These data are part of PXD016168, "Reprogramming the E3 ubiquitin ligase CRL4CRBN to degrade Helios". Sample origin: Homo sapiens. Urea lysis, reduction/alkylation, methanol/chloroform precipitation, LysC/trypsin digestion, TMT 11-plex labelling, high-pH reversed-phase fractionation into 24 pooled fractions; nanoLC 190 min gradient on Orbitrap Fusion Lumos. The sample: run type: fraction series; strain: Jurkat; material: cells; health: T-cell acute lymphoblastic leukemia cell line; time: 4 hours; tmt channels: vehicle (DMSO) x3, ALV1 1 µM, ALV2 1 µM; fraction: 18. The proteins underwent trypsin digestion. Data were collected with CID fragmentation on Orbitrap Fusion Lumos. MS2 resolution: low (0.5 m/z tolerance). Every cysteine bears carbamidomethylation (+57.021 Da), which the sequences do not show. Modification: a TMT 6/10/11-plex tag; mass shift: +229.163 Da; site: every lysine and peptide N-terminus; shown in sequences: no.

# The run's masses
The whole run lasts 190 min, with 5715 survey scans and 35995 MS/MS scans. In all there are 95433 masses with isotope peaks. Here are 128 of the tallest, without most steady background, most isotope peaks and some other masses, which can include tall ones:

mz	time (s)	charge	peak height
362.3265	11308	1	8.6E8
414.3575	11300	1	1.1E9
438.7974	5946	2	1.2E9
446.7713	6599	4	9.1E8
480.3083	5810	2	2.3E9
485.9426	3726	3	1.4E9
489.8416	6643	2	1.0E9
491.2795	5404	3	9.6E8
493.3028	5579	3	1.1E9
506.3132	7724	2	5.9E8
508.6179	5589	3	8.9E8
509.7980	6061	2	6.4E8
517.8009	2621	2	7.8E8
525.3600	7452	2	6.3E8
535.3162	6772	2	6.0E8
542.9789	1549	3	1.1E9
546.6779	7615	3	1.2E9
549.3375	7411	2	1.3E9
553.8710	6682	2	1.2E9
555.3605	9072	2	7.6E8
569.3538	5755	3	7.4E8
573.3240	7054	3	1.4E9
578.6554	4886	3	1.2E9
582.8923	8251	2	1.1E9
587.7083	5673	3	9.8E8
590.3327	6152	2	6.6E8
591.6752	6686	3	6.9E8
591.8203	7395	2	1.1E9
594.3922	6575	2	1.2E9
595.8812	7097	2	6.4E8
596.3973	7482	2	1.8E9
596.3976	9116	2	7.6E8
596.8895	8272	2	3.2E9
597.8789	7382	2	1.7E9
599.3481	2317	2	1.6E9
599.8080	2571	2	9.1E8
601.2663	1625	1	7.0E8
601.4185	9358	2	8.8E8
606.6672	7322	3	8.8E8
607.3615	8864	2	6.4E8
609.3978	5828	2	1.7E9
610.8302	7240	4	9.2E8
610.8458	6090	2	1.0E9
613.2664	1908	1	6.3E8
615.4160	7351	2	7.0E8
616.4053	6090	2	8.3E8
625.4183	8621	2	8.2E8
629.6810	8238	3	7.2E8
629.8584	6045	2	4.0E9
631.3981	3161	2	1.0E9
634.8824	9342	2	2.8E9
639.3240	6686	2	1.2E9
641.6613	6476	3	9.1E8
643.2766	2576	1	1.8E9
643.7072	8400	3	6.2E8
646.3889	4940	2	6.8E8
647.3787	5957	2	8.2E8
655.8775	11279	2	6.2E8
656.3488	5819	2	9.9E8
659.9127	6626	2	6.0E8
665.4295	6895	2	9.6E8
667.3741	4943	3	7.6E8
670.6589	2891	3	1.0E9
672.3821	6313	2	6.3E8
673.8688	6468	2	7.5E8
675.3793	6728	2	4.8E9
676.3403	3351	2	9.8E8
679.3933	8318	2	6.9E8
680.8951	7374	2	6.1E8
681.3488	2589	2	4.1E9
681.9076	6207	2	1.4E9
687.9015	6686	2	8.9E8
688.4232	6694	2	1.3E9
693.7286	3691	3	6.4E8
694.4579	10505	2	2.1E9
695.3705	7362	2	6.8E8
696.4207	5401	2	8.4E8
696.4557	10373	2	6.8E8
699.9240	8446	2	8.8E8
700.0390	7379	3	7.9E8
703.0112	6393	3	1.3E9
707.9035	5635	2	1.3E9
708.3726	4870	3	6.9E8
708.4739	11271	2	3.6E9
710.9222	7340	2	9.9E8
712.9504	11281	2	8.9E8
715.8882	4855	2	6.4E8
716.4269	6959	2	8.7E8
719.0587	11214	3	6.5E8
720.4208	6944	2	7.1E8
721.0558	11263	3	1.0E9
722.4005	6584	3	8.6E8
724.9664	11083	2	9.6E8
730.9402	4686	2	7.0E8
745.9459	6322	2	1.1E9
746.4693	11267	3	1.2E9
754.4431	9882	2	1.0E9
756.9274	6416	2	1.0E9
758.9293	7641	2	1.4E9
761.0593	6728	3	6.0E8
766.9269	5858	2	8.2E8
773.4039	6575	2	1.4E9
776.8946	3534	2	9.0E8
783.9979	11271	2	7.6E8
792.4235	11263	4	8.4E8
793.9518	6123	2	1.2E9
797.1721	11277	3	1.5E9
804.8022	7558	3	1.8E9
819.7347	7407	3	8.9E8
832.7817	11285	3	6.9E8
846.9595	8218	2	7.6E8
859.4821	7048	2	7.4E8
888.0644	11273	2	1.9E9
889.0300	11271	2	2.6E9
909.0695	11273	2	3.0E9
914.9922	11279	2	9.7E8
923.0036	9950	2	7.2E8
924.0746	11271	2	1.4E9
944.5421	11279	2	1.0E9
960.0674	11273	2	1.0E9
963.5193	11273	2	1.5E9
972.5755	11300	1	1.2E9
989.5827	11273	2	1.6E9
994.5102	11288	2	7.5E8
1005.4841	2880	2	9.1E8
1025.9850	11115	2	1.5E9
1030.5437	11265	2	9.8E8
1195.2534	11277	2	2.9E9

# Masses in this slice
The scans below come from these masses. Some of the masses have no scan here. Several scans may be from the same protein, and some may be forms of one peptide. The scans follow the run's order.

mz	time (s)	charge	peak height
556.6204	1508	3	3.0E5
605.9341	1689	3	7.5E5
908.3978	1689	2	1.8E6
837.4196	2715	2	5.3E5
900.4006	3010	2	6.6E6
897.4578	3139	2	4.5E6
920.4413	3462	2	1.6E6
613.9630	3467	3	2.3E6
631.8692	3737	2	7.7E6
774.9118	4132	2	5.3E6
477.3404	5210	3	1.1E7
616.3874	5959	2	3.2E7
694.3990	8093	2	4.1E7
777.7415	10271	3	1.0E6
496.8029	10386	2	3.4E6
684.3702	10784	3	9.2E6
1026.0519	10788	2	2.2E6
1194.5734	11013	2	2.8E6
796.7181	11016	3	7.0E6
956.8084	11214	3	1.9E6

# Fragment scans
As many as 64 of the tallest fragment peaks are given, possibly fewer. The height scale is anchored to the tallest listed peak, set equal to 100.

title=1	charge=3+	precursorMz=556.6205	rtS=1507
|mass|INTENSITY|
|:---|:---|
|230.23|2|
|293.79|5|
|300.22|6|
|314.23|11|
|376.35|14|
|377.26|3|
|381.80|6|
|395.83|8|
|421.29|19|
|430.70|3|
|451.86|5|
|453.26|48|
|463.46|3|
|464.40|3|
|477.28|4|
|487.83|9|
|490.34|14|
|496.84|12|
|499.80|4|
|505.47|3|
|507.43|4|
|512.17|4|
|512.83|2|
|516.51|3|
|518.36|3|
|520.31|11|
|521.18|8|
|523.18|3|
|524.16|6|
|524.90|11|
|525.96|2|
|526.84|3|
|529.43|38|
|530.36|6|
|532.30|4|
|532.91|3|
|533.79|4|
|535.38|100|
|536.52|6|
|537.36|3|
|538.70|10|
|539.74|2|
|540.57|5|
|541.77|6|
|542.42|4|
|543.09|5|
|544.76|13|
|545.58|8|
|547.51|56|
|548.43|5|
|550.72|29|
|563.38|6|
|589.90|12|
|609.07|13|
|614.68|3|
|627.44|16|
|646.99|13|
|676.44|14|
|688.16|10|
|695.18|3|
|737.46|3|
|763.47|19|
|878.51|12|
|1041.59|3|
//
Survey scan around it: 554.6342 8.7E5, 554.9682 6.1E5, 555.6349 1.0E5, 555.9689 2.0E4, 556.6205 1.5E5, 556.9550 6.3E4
Best match: M(ox)LHYDSEGNK
How sure: 0.99
Protein: snRNA-activating protein complex subunit 3 (SNAPC3, Q92966)
Fragment matches: 376.35 [y1+], 547.51 [y3+], 676.44 [y4+], 763.47 [y5+], 878.51 [y6+], 1041.59 [y7+], 627.44 [b3+], 314.23 [b3++], 395.83 [b4++], 453.26 [b5++], 496.84 [b6++], 646.99 [b9++], 529.43 [y3-H2O+], 487.83 [b6-H2O++], 490.34 [y2+ or b2+], 589.90 [y8++ or b8++], 550.72 [precursor-H2O+++], 548.43 [y3+ iso1]

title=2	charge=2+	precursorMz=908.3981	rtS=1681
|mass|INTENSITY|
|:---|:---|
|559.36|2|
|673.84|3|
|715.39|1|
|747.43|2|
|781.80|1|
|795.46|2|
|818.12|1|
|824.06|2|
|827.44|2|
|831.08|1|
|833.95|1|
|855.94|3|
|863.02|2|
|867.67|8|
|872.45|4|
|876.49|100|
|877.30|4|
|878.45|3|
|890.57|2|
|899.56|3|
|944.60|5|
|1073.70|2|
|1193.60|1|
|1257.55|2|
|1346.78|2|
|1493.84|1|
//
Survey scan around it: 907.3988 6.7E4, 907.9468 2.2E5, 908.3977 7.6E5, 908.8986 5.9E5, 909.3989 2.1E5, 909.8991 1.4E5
Best match: SLENRDECLM(ox)CGS
How sure: 0.98
Protein: Ribonucleoside-diphosphate reductase large subunit (RRM1, P23921)
Fragment matches: 872.45 [y7+], 1257.55 [y10+], 559.36 [b3+], 944.60 [b6+], 1073.70 [b7+], 1346.78 [b9+], 1493.84 [b10+], 747.43 [b10++], 855.94 [b12++], 899.56 [precursor-H2O++]

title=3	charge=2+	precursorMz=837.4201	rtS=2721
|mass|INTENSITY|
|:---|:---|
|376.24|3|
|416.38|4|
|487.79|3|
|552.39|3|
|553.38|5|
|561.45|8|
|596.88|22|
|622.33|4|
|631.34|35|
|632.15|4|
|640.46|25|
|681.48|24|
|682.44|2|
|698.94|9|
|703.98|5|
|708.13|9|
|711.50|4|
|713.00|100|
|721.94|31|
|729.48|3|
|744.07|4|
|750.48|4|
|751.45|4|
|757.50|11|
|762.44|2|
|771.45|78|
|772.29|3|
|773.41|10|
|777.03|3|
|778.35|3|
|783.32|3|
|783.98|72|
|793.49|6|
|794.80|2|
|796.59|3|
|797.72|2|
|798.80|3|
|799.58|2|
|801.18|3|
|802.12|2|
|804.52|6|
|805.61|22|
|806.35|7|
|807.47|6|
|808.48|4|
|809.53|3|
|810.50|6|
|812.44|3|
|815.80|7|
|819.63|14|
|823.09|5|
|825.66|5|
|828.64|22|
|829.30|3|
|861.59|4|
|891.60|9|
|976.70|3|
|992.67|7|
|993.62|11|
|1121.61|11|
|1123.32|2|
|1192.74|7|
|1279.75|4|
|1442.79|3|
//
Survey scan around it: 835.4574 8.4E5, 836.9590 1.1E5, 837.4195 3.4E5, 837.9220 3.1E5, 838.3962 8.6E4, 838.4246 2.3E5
Best match: ADHQPLTEASYVN
How sure: 0.99
Protein: Small ribosomal subunit protein uS2 (RPSA, P08865) (or a close relative)
Fragment matches: 993.62 [y9+], 1121.61 [y10+], 416.38 [b2+], 681.48 [b4+], 891.60 [b6+], 992.67 [b7+], 561.45 [b8++], 1192.74 [b9+], 596.88 [b9++], 1279.75 [b10+], 640.46 [b10++], 1442.79 [b11+], 721.94 [b11++], 771.45 [b12++], 713.00 [b11-H2O++], 750.48 [a5+], 828.64 [precursor-H2O++]

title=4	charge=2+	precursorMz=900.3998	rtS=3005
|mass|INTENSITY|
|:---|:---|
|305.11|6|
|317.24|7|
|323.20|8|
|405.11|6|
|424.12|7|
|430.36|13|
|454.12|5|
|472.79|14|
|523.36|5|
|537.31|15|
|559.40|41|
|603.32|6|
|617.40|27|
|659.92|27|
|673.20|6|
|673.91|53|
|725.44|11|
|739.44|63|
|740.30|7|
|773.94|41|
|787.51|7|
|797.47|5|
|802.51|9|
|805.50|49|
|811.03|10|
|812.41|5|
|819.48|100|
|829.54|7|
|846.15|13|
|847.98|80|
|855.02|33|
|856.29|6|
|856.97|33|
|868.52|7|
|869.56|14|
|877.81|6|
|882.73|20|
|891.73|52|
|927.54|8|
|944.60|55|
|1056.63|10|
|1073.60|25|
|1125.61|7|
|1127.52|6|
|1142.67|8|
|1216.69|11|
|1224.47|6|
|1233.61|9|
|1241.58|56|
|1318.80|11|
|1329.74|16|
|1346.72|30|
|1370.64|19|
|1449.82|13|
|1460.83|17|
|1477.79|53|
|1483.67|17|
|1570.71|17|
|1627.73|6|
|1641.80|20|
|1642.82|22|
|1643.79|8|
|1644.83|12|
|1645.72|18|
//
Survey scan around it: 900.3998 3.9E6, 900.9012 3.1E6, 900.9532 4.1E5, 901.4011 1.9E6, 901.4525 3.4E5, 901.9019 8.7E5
Against scan 2, the neutral mass is about 16.00 Da lighter. Shared peaks include scan 2's b3+, b6+, b7+ and b9+. Shifted by that mass, divided by the ion's charge: scan 2's b10+ to 1477.79, b10++ to 739.44, b12++ to 847.98, y7+ to 856.29, y10+ to 1241.58.
Best match: SLENRDECLMCGS
How sure: 0.99
Protein: Ribonucleoside-diphosphate reductase large subunit (RRM1, P23921)
Fragment matches: 323.20 [y3+], 454.12 [y4+], 856.29 [y7+], 1127.52 [y9+], 1241.58 [y10+], 1370.64 [y11+], 1483.67 [y12+], 317.24 [b1+], 430.36 [b2+], 559.40 [b3+], 829.54 [b5+], 944.60 [b6+], 472.79 [b6++], 1073.60 [b7+], 537.31 [b7++], 1233.61 [b8+], 617.40 [b8++], 1346.72 [b9+], 673.91 [b9++], 1477.79 [b10+], 739.44 [b10++], 819.48 [b11++], 847.98 [b12++], 305.11 [y3-H2O+], 1224.47 [y10-NH3+], 812.41 [b5-NH3+], 927.54 [b6-NH3+], 1056.63 [b7-NH3+], 1216.69 [b8-NH3+], 1329.74 [b9-NH3+], 1460.83 [b10-NH3+], 1449.82 [a10+], 891.73 [precursor-H2O++]

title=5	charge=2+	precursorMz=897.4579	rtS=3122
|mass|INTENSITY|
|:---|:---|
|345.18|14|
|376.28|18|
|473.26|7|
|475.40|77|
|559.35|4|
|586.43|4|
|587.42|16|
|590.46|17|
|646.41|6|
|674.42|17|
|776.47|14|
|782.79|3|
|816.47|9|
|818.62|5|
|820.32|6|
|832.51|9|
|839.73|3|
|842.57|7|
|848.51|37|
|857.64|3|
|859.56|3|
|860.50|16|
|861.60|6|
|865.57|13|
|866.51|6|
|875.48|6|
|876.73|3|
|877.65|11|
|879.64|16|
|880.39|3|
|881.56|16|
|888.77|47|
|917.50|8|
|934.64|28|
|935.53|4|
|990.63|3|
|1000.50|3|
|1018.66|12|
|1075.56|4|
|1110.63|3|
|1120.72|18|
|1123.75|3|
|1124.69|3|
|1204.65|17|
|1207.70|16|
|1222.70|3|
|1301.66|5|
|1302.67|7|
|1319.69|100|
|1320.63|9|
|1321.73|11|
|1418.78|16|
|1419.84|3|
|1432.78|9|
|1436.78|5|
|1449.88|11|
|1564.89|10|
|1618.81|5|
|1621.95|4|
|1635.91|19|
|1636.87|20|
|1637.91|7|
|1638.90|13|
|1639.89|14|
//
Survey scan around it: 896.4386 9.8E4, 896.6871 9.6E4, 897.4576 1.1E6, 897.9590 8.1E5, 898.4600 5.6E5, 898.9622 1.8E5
Best match: N(deam)QNSWGTGEDVK
How sure: 0.99
Protein: Lamin-B1 (LMNB1, P20700)
Fragment matches: 376.28 [y1+], 475.40 [y2+], 590.46 [y3+], 776.47 [y5+], 877.65 [y6+], 934.64 [y7+], 1120.72 [y8+], 1207.70 [y9+], 1321.73 [y10+], 1449.88 [y11+], 345.18 [b1+], 473.26 [b2+], 587.42 [b3+], 674.42 [b4+], 860.50 [b5+], 917.50 [b6+], 1018.66 [b7+], 1075.56 [b8+], 1204.65 [b9+], 1319.69 [b10+], 1418.78 [b11+], 859.56 [y6-H2O+], 1432.78 [y11-NH3+], 842.57 [b5-H2O+], 1000.50 [b7-H2O+], 1301.66 [b10-H2O+], 1302.67 [b10-NH3+], 559.35 [a3+], 646.41 [a4+], 832.51 [a5+], 990.63 [a7+], 888.77 [precursor-H2O++], 861.60 [b5+ iso1], 935.53 [y7+ iso1], 1320.63 [b10+ iso1], 1419.84 [b11+ iso1]

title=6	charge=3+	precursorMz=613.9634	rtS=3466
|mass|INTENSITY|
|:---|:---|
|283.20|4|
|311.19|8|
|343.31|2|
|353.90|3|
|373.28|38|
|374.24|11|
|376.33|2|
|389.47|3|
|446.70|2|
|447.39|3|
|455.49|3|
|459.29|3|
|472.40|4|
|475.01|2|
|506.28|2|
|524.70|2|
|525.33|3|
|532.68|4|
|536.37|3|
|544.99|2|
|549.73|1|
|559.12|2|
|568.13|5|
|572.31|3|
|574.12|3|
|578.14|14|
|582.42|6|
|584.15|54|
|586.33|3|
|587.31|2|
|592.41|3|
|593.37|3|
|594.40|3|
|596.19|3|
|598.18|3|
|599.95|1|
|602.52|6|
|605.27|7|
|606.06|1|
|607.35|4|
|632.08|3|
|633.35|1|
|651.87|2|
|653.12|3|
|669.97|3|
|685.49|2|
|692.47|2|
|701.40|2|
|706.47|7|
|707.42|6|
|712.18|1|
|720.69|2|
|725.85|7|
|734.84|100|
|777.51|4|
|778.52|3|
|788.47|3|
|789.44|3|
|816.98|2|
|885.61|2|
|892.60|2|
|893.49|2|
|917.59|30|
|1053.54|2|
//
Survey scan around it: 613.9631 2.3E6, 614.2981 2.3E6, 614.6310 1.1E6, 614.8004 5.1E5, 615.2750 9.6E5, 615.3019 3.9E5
Best match: YDVVADCSDNVPTR
How sure: 0.90
Protein: Adenylyltransferase and sulfurtransferase MOCS3 (MOCS3, O95396)
Fragment matches: 373.28 [y3+], 472.40 [y4+], 586.33 [y5+], 701.40 [y6+], 788.47 [y7+], 607.35 [b3+], 706.47 [b4+], 777.51 [b5+], 374.24 [y3+ iso1]

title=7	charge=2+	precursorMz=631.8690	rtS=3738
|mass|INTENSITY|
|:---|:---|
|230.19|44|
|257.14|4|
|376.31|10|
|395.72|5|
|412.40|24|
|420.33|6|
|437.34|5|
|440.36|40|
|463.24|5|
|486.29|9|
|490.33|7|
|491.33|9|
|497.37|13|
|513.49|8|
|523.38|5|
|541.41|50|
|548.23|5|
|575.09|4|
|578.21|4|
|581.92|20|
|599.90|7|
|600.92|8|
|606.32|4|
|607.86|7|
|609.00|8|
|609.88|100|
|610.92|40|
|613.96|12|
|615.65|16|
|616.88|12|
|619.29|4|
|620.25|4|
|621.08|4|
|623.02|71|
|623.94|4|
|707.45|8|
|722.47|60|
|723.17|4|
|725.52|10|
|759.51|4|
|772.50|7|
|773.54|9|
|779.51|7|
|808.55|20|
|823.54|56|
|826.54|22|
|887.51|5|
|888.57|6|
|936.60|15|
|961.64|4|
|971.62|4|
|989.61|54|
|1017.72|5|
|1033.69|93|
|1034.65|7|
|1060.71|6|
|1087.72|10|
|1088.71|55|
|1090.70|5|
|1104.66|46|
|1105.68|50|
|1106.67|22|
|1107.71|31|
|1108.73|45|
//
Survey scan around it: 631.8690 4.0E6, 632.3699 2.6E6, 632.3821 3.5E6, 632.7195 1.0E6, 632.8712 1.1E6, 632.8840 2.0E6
Best match: PITPSTYVR
How sure: 0.99
Protein: Interleukin-1 receptor-associated kinase 4 (IRAK4, Q9NWZ3)
Fragment matches: 437.34 [y3+], 722.47 [y6+], 823.54 [y7+], 936.60 [y8+], 440.36 [b2+], 541.41 [b3+], 725.52 [b5+], 826.54 [b6+], 989.61 [b7+], 1088.71 [b8+], 257.14 [y2-NH3+], 420.33 [y3-NH3+], 523.38 [b3-H2O+], 707.45 [b5-H2O+], 808.55 [b6-H2O+], 971.62 [b7-H2O+], 412.40 [a2+], 513.49 [a3+], 961.64 [a7+], 1060.71 [a8+], 623.02 [precursor-H2O++]

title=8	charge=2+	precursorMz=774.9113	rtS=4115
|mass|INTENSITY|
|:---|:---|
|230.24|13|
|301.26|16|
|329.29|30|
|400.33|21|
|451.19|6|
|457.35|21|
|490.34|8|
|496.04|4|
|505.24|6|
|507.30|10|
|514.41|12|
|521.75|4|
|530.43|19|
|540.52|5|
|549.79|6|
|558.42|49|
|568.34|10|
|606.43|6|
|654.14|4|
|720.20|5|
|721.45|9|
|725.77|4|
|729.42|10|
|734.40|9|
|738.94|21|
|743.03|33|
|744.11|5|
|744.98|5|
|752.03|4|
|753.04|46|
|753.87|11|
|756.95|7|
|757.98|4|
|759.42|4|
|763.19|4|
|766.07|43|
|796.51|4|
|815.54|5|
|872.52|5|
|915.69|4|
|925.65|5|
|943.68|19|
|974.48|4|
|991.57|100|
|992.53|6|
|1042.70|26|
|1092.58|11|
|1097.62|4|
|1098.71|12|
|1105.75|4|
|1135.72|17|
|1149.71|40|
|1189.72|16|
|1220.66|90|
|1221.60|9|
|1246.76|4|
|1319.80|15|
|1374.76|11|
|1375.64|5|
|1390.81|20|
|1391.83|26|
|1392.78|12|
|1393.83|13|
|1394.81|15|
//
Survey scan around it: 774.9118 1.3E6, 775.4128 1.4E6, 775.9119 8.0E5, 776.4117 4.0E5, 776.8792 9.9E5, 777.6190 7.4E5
Best match: VAGTPCGAVFGQR
How sure: 0.99
Protein: Isoform 2 of Rho GTPase-activating protein 25 (ARHGAP25, P42331-2)
Fragment matches: 507.30 [y4+], 606.43 [y5+], 734.40 [y7+], 991.57 [y9+], 1092.58 [y10+], 1149.71 [y11+], 1220.66 [y12+], 329.29 [b1+], 400.33 [b2+], 457.35 [b3+], 558.42 [b4+], 815.54 [b6+], 872.52 [b7+], 943.68 [b8+], 1042.70 [b9+], 1189.72 [b10+], 1246.76 [b11+], 1374.76 [b12+], 490.34 [y4-NH3+], 974.48 [y9-NH3+], 540.52 [b4-H2O+], 925.65 [b8-H2O+], 301.26 [a1+], 530.43 [a4+], 766.07 [precursor-H2O++], 992.53 [y9+ iso1], 1221.60 [y12+ iso1], 1375.64 [b12+ iso1]

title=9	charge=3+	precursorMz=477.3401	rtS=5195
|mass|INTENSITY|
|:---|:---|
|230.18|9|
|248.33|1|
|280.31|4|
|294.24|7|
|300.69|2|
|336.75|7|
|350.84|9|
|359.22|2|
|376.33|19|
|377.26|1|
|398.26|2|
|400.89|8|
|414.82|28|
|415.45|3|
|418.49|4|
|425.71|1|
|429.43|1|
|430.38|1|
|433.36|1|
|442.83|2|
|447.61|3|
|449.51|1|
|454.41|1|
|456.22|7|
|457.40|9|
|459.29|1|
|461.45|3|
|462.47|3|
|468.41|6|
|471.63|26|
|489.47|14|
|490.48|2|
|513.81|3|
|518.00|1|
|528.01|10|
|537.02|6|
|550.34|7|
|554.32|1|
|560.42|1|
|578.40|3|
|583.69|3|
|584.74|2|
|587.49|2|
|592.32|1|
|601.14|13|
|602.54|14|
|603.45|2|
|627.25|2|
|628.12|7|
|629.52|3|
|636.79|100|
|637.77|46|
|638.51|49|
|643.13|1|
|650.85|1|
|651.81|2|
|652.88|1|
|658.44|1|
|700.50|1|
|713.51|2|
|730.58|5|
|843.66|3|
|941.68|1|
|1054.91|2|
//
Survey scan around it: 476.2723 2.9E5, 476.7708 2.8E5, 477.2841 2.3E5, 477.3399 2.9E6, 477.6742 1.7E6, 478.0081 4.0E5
Best match: KLAVAIK
How sure: 0.90
Protein: Interleukin-1 receptor-associated kinase 4 (IRAK4, Q9NWZ3)
Fragment matches: 376.33 [y1+], 489.47 [y2+], 730.58 [y5+], 843.66 [y6+], 587.49 [b1+], 294.24 [b1++], 350.84 [b2++], 1054.91 [b6+], 528.01 [b6++], 462.47 [b5-H2O++], 377.26 [y1+ iso1], 490.48 [y2+ iso1]

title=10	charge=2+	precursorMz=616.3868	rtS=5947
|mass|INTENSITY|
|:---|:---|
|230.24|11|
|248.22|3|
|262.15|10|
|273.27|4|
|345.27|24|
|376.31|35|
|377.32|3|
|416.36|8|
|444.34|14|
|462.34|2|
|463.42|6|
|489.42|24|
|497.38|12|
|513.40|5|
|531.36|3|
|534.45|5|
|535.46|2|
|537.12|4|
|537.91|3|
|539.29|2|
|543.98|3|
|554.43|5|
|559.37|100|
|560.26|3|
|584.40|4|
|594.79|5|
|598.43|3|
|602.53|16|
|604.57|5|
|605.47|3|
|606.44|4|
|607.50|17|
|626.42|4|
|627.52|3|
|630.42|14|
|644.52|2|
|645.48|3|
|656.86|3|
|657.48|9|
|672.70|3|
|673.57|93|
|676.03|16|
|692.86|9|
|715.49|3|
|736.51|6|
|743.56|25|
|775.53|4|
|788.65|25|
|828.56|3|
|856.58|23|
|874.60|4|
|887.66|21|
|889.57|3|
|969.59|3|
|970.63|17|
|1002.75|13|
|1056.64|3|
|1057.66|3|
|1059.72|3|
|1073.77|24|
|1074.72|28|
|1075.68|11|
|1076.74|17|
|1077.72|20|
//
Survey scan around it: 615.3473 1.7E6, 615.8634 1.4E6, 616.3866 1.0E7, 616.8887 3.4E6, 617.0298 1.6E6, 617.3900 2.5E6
Best match: DVDALLK
How sure: 0.99
Protein: Transcriptional adapter 3 (TADA3, O75528)
Fragment matches: 376.31 [y1+], 489.42 [y2+], 602.53 [y3+], 673.57 [y4+], 788.65 [y5+], 887.66 [y6+], 345.27 [b1+], 444.34 [b2+], 559.37 [b3+], 630.42 [b4+], 743.56 [b5+], 856.58 [b6+], 416.36 [a2+], 531.36 [a3+], 715.49 [a5+], 828.56 [a6+], 607.50 [precursor-H2O++], 377.32 [y1+ iso1], 560.26 [b3+ iso1]

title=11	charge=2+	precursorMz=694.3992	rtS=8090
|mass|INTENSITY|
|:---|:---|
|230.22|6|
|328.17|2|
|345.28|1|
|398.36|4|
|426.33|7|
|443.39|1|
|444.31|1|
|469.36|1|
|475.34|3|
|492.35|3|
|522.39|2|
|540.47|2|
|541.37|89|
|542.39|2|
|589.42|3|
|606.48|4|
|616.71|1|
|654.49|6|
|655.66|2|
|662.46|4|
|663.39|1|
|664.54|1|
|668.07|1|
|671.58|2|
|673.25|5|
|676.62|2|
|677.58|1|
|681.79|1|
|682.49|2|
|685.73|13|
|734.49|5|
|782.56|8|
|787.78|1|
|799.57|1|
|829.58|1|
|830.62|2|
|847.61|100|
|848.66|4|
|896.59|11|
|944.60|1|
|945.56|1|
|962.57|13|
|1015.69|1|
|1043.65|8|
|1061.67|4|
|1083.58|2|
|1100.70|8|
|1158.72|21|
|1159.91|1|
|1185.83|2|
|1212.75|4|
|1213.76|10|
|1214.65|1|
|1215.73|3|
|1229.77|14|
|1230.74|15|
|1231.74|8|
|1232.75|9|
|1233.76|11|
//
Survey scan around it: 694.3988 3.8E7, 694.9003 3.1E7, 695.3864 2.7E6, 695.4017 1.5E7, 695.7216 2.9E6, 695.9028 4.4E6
Best match: PVDLQNFGLR
How sure: 0.99
Protein: SWI/SNF complex subunit SMARCC1 (SMARCC1, Q92922)
Fragment matches: 345.28 [y3+], 492.35 [y4+], 606.48 [y5+], 734.49 [y6+], 847.61 [y7+], 962.57 [y8+], 1061.67 [y9+], 426.33 [b2+], 541.37 [b3+], 654.49 [b4+], 782.56 [b5+], 896.59 [b6+], 1100.70 [b8+], 1213.76 [b9+], 475.34 [y4-NH3+], 589.42 [y5-NH3+], 398.36 [a2+], 1185.83 [a9+], 685.73 [precursor-H2O++], 542.39 [b3+ iso1], 655.66 [b4+ iso1], 848.66 [y7+ iso1], 1214.65 [b9+ iso1]

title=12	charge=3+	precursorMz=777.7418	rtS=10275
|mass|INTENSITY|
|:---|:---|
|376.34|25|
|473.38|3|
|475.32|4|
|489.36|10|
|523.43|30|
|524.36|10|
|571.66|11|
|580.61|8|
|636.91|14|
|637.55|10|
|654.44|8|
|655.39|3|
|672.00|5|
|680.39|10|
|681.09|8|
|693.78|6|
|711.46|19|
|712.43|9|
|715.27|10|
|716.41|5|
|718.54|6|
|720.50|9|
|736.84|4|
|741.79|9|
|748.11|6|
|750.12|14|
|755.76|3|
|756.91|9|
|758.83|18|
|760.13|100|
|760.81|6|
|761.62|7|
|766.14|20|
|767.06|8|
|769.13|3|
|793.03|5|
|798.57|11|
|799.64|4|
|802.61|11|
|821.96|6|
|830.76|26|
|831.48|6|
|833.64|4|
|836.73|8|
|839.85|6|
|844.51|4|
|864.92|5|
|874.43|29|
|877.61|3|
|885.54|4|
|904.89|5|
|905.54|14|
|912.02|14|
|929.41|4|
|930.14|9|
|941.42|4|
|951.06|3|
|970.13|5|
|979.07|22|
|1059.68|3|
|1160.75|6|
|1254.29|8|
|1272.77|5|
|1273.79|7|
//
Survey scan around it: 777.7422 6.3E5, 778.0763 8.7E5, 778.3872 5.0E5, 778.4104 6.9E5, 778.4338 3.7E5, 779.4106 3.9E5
Best match: MLENQNSLLSSSSGMFK
How sure: 0.99
Protein: Monocarboxylate transporter 10 (SLC16A10, Q8TF71)
Fragment matches: 376.34 [y1+], 523.43 [y2+], 654.44 [y3+], 711.46 [y4+], 798.57 [y5+], 885.54 [y6+], 1059.68 [y8+], 864.92 [y14++], 580.61 [b8++], 1272.77 [b9+], 636.91 [b9++], 680.39 [b10++], 830.76 [b14-H2O++], 524.36 [y2+ iso1], 655.39 [y3+ iso1], 712.43 [y4+ iso1], 799.64 [y5+ iso1]

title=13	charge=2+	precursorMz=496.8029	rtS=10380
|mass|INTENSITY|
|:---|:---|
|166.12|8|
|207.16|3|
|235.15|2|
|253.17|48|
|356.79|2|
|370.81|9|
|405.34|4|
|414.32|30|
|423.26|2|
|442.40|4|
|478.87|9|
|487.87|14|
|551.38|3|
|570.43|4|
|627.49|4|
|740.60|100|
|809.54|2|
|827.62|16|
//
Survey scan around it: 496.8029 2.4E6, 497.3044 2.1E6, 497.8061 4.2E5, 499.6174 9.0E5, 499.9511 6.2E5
Best match: no reliable match

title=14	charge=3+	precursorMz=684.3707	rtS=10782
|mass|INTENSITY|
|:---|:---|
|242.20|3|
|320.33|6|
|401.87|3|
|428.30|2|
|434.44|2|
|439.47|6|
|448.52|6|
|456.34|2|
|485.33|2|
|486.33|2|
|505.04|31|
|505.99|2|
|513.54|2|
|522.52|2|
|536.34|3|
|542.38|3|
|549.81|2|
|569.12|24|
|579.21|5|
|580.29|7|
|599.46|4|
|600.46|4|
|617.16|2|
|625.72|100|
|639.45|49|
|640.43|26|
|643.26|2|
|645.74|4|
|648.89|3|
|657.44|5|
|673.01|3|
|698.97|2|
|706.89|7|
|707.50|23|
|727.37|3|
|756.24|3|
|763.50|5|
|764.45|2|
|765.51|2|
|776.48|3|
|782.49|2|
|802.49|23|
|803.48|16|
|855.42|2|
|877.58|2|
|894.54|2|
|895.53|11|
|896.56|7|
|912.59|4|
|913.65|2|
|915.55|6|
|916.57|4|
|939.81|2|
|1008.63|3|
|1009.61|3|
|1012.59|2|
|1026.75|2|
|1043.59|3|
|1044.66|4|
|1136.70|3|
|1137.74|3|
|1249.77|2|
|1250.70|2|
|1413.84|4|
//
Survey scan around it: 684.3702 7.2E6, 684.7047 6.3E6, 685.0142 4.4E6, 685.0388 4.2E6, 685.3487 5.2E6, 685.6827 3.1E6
Best match: M(ox)GGFGSIIQLYPGGGPVR
How sure: 0.99
Protein: tRNA (adenine(58)-N(1))-methyltransferase non-catalytic subunit TRM6 (TRMT6, Q9UJA5)
Fragment matches: 428.30 [y4+], 485.33 [y5+], 542.38 [y6+], 639.45 [y7+], 802.49 [y8+], 401.87 [y8++], 915.55 [y9+], 1043.59 [y10+], 522.52 [y10++], 1413.84 [y14+], 707.50 [y14++], 782.49 [b6+], 895.53 [b7+], 1008.63 [b8+], 505.04 [b8++], 1136.70 [b9+], 569.12 [b9++], 1249.77 [b10+], 625.72 [b10++], 706.89 [b11++], 640.43 [y7+ iso1], 896.56 [b7+ iso1], 916.57 [y9+ iso1], 1009.61 [b8+ iso1]

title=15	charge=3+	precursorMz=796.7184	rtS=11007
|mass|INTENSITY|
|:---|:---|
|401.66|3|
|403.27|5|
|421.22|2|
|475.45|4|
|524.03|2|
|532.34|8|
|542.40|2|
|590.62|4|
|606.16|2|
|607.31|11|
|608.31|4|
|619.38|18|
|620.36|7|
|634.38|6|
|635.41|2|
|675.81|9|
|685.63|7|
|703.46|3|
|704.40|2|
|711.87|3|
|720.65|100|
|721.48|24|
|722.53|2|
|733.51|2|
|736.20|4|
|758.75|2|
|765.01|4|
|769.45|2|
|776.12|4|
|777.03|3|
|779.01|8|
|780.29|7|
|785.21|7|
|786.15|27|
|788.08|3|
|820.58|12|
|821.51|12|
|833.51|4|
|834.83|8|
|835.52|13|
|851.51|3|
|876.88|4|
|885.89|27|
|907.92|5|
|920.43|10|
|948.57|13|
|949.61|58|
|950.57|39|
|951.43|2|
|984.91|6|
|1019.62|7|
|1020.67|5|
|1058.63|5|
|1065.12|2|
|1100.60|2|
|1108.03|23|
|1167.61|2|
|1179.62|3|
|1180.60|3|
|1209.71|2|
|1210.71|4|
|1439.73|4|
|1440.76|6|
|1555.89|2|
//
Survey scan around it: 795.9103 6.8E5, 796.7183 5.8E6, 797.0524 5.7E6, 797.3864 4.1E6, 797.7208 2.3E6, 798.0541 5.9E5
Best match: FWASVEPYCADITSEEVR
How sure: 0.99
Protein: Transcriptional adapter 3 (TADA3, O75528)
Fragment matches: 403.27 [y3+], 532.34 [y4+], 619.38 [y5+], 833.51 [y7+], 948.57 [y8+], 1019.62 [y9+], 1179.62 [y10+], 1439.73 [y12+], 720.65 [y12++], 634.38 [b3+], 820.58 [b5+], 949.61 [b6+], 1209.71 [b8+], 1440.76 [b10+], 1555.89 [b11+], 885.89 [b13++], 769.45 [b11-H2O++], 920.43 [b14-H2O++ or b14-NH3++], 620.36 [y5+ iso1], 635.41 [b3+ iso1], 950.57 [b6+ iso1], 1020.67 [y9+ iso1]

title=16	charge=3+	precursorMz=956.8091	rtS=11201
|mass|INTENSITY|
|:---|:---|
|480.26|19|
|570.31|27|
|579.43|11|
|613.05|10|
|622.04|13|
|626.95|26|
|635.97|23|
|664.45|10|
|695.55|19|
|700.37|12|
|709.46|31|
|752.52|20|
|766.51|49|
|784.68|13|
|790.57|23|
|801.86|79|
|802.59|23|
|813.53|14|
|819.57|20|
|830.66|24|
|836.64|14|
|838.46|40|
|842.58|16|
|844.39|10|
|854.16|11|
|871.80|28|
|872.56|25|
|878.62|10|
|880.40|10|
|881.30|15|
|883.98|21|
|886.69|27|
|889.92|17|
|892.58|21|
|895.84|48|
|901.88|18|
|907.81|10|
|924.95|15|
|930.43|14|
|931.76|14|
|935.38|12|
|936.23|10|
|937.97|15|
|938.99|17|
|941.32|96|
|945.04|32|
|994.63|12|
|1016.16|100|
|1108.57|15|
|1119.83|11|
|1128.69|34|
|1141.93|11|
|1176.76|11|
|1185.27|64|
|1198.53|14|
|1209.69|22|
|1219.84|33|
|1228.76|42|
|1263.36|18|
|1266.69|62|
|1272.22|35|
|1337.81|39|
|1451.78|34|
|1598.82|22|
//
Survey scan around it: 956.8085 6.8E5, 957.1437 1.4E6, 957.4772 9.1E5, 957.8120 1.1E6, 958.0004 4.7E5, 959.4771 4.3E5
Best match: WFTHASPTLFNAGTNRPQLSSCF
How sure: 0.99
Protein: Ribonucleoside-diphosphate reductase large subunit (RRM1, P23921)
Fragment matches: 838.46 [y7+], 994.63 [y8+], 1108.57 [y9+], 1209.69 [y10+], 1266.69 [y11+], 1337.81 [y12+], 1451.78 [y13+], 1598.82 [y14+], 664.45 [b3+], 480.26 [b6++], 579.43 [b8++], 635.97 [b9++], 709.46 [b10++], 766.51 [b11++], 801.86 [b12++], 830.66 [b13++], 881.30 [b14++], 937.97 [b15++], 1016.16 [b16++], 1128.69 [b18++], 1185.27 [b19++], 1228.76 [b20++], 1272.22 [b21++], 1119.83 [b18-H2O++], 1219.84 [b20-H2O++], 1263.36 [b21-H2O++]

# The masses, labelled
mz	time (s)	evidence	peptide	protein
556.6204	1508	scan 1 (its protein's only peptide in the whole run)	M(ox)LHYDSEGNK	SNAPC3 (rests on one peptide)
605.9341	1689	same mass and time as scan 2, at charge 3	SLENRDECLM(ox)CGS	RRM1
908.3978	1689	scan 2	SLENRDECLM(ox)CGS	RRM1
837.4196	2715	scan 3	ADHQPLTEASYVN	RPSA (or a close relative)
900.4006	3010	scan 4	SLENRDECLMCGS	RRM1
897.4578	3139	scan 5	N(deam)QNSWGTGEDVK	LMNB1
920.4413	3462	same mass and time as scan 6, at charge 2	YDVVADCSDNVPTR	MOCS3
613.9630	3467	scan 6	YDVVADCSDNVPTR	MOCS3
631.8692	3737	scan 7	PITPSTYVR	IRAK4
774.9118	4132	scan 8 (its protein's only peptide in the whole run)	VAGTPCGAVFGQR	ARHGAP25 (rests on one peptide)
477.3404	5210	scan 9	KLAVAIK	IRAK4
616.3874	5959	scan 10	DVDALLK	TADA3
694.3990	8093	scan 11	PVDLQNFGLR	SMARCC1
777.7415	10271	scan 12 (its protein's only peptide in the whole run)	MLENQNSLLSSSSGMFK	SLC16A10 (rests on one peptide)
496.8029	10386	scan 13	not assigned	-
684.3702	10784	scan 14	M(ox)GGFGSIIQLYPGGGPVR	TRMT6
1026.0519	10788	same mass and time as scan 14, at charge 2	M(ox)GGFGSIIQLYPGGGPVR	TRMT6
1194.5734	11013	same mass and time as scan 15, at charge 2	FWASVEPYCADITSEEVR	TADA3
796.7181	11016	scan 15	FWASVEPYCADITSEEVR	TADA3
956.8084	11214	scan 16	WFTHASPTLFNAGTNRPQLSSCF	RRM1

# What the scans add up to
- Scans 2, 4 and 16: 2 peptides of Ribonucleoside-diphosphate reductase large subunit (RRM1, P23921). These scans cover residues 197-219 and 780-792 of its 792 residues.
- Scans 7 and 9: 2 peptides of Interleukin-1 receptor-associated kinase 4 (IRAK4, Q9NWZ3). These scans cover residues 4-12 and 34-40 of its 460 residues.
- Scans 10 and 15: 2 peptides of Transcriptional adapter 3 (TADA3, O75528). These scans cover residues 154-171 and 236-242 of its 432 residues.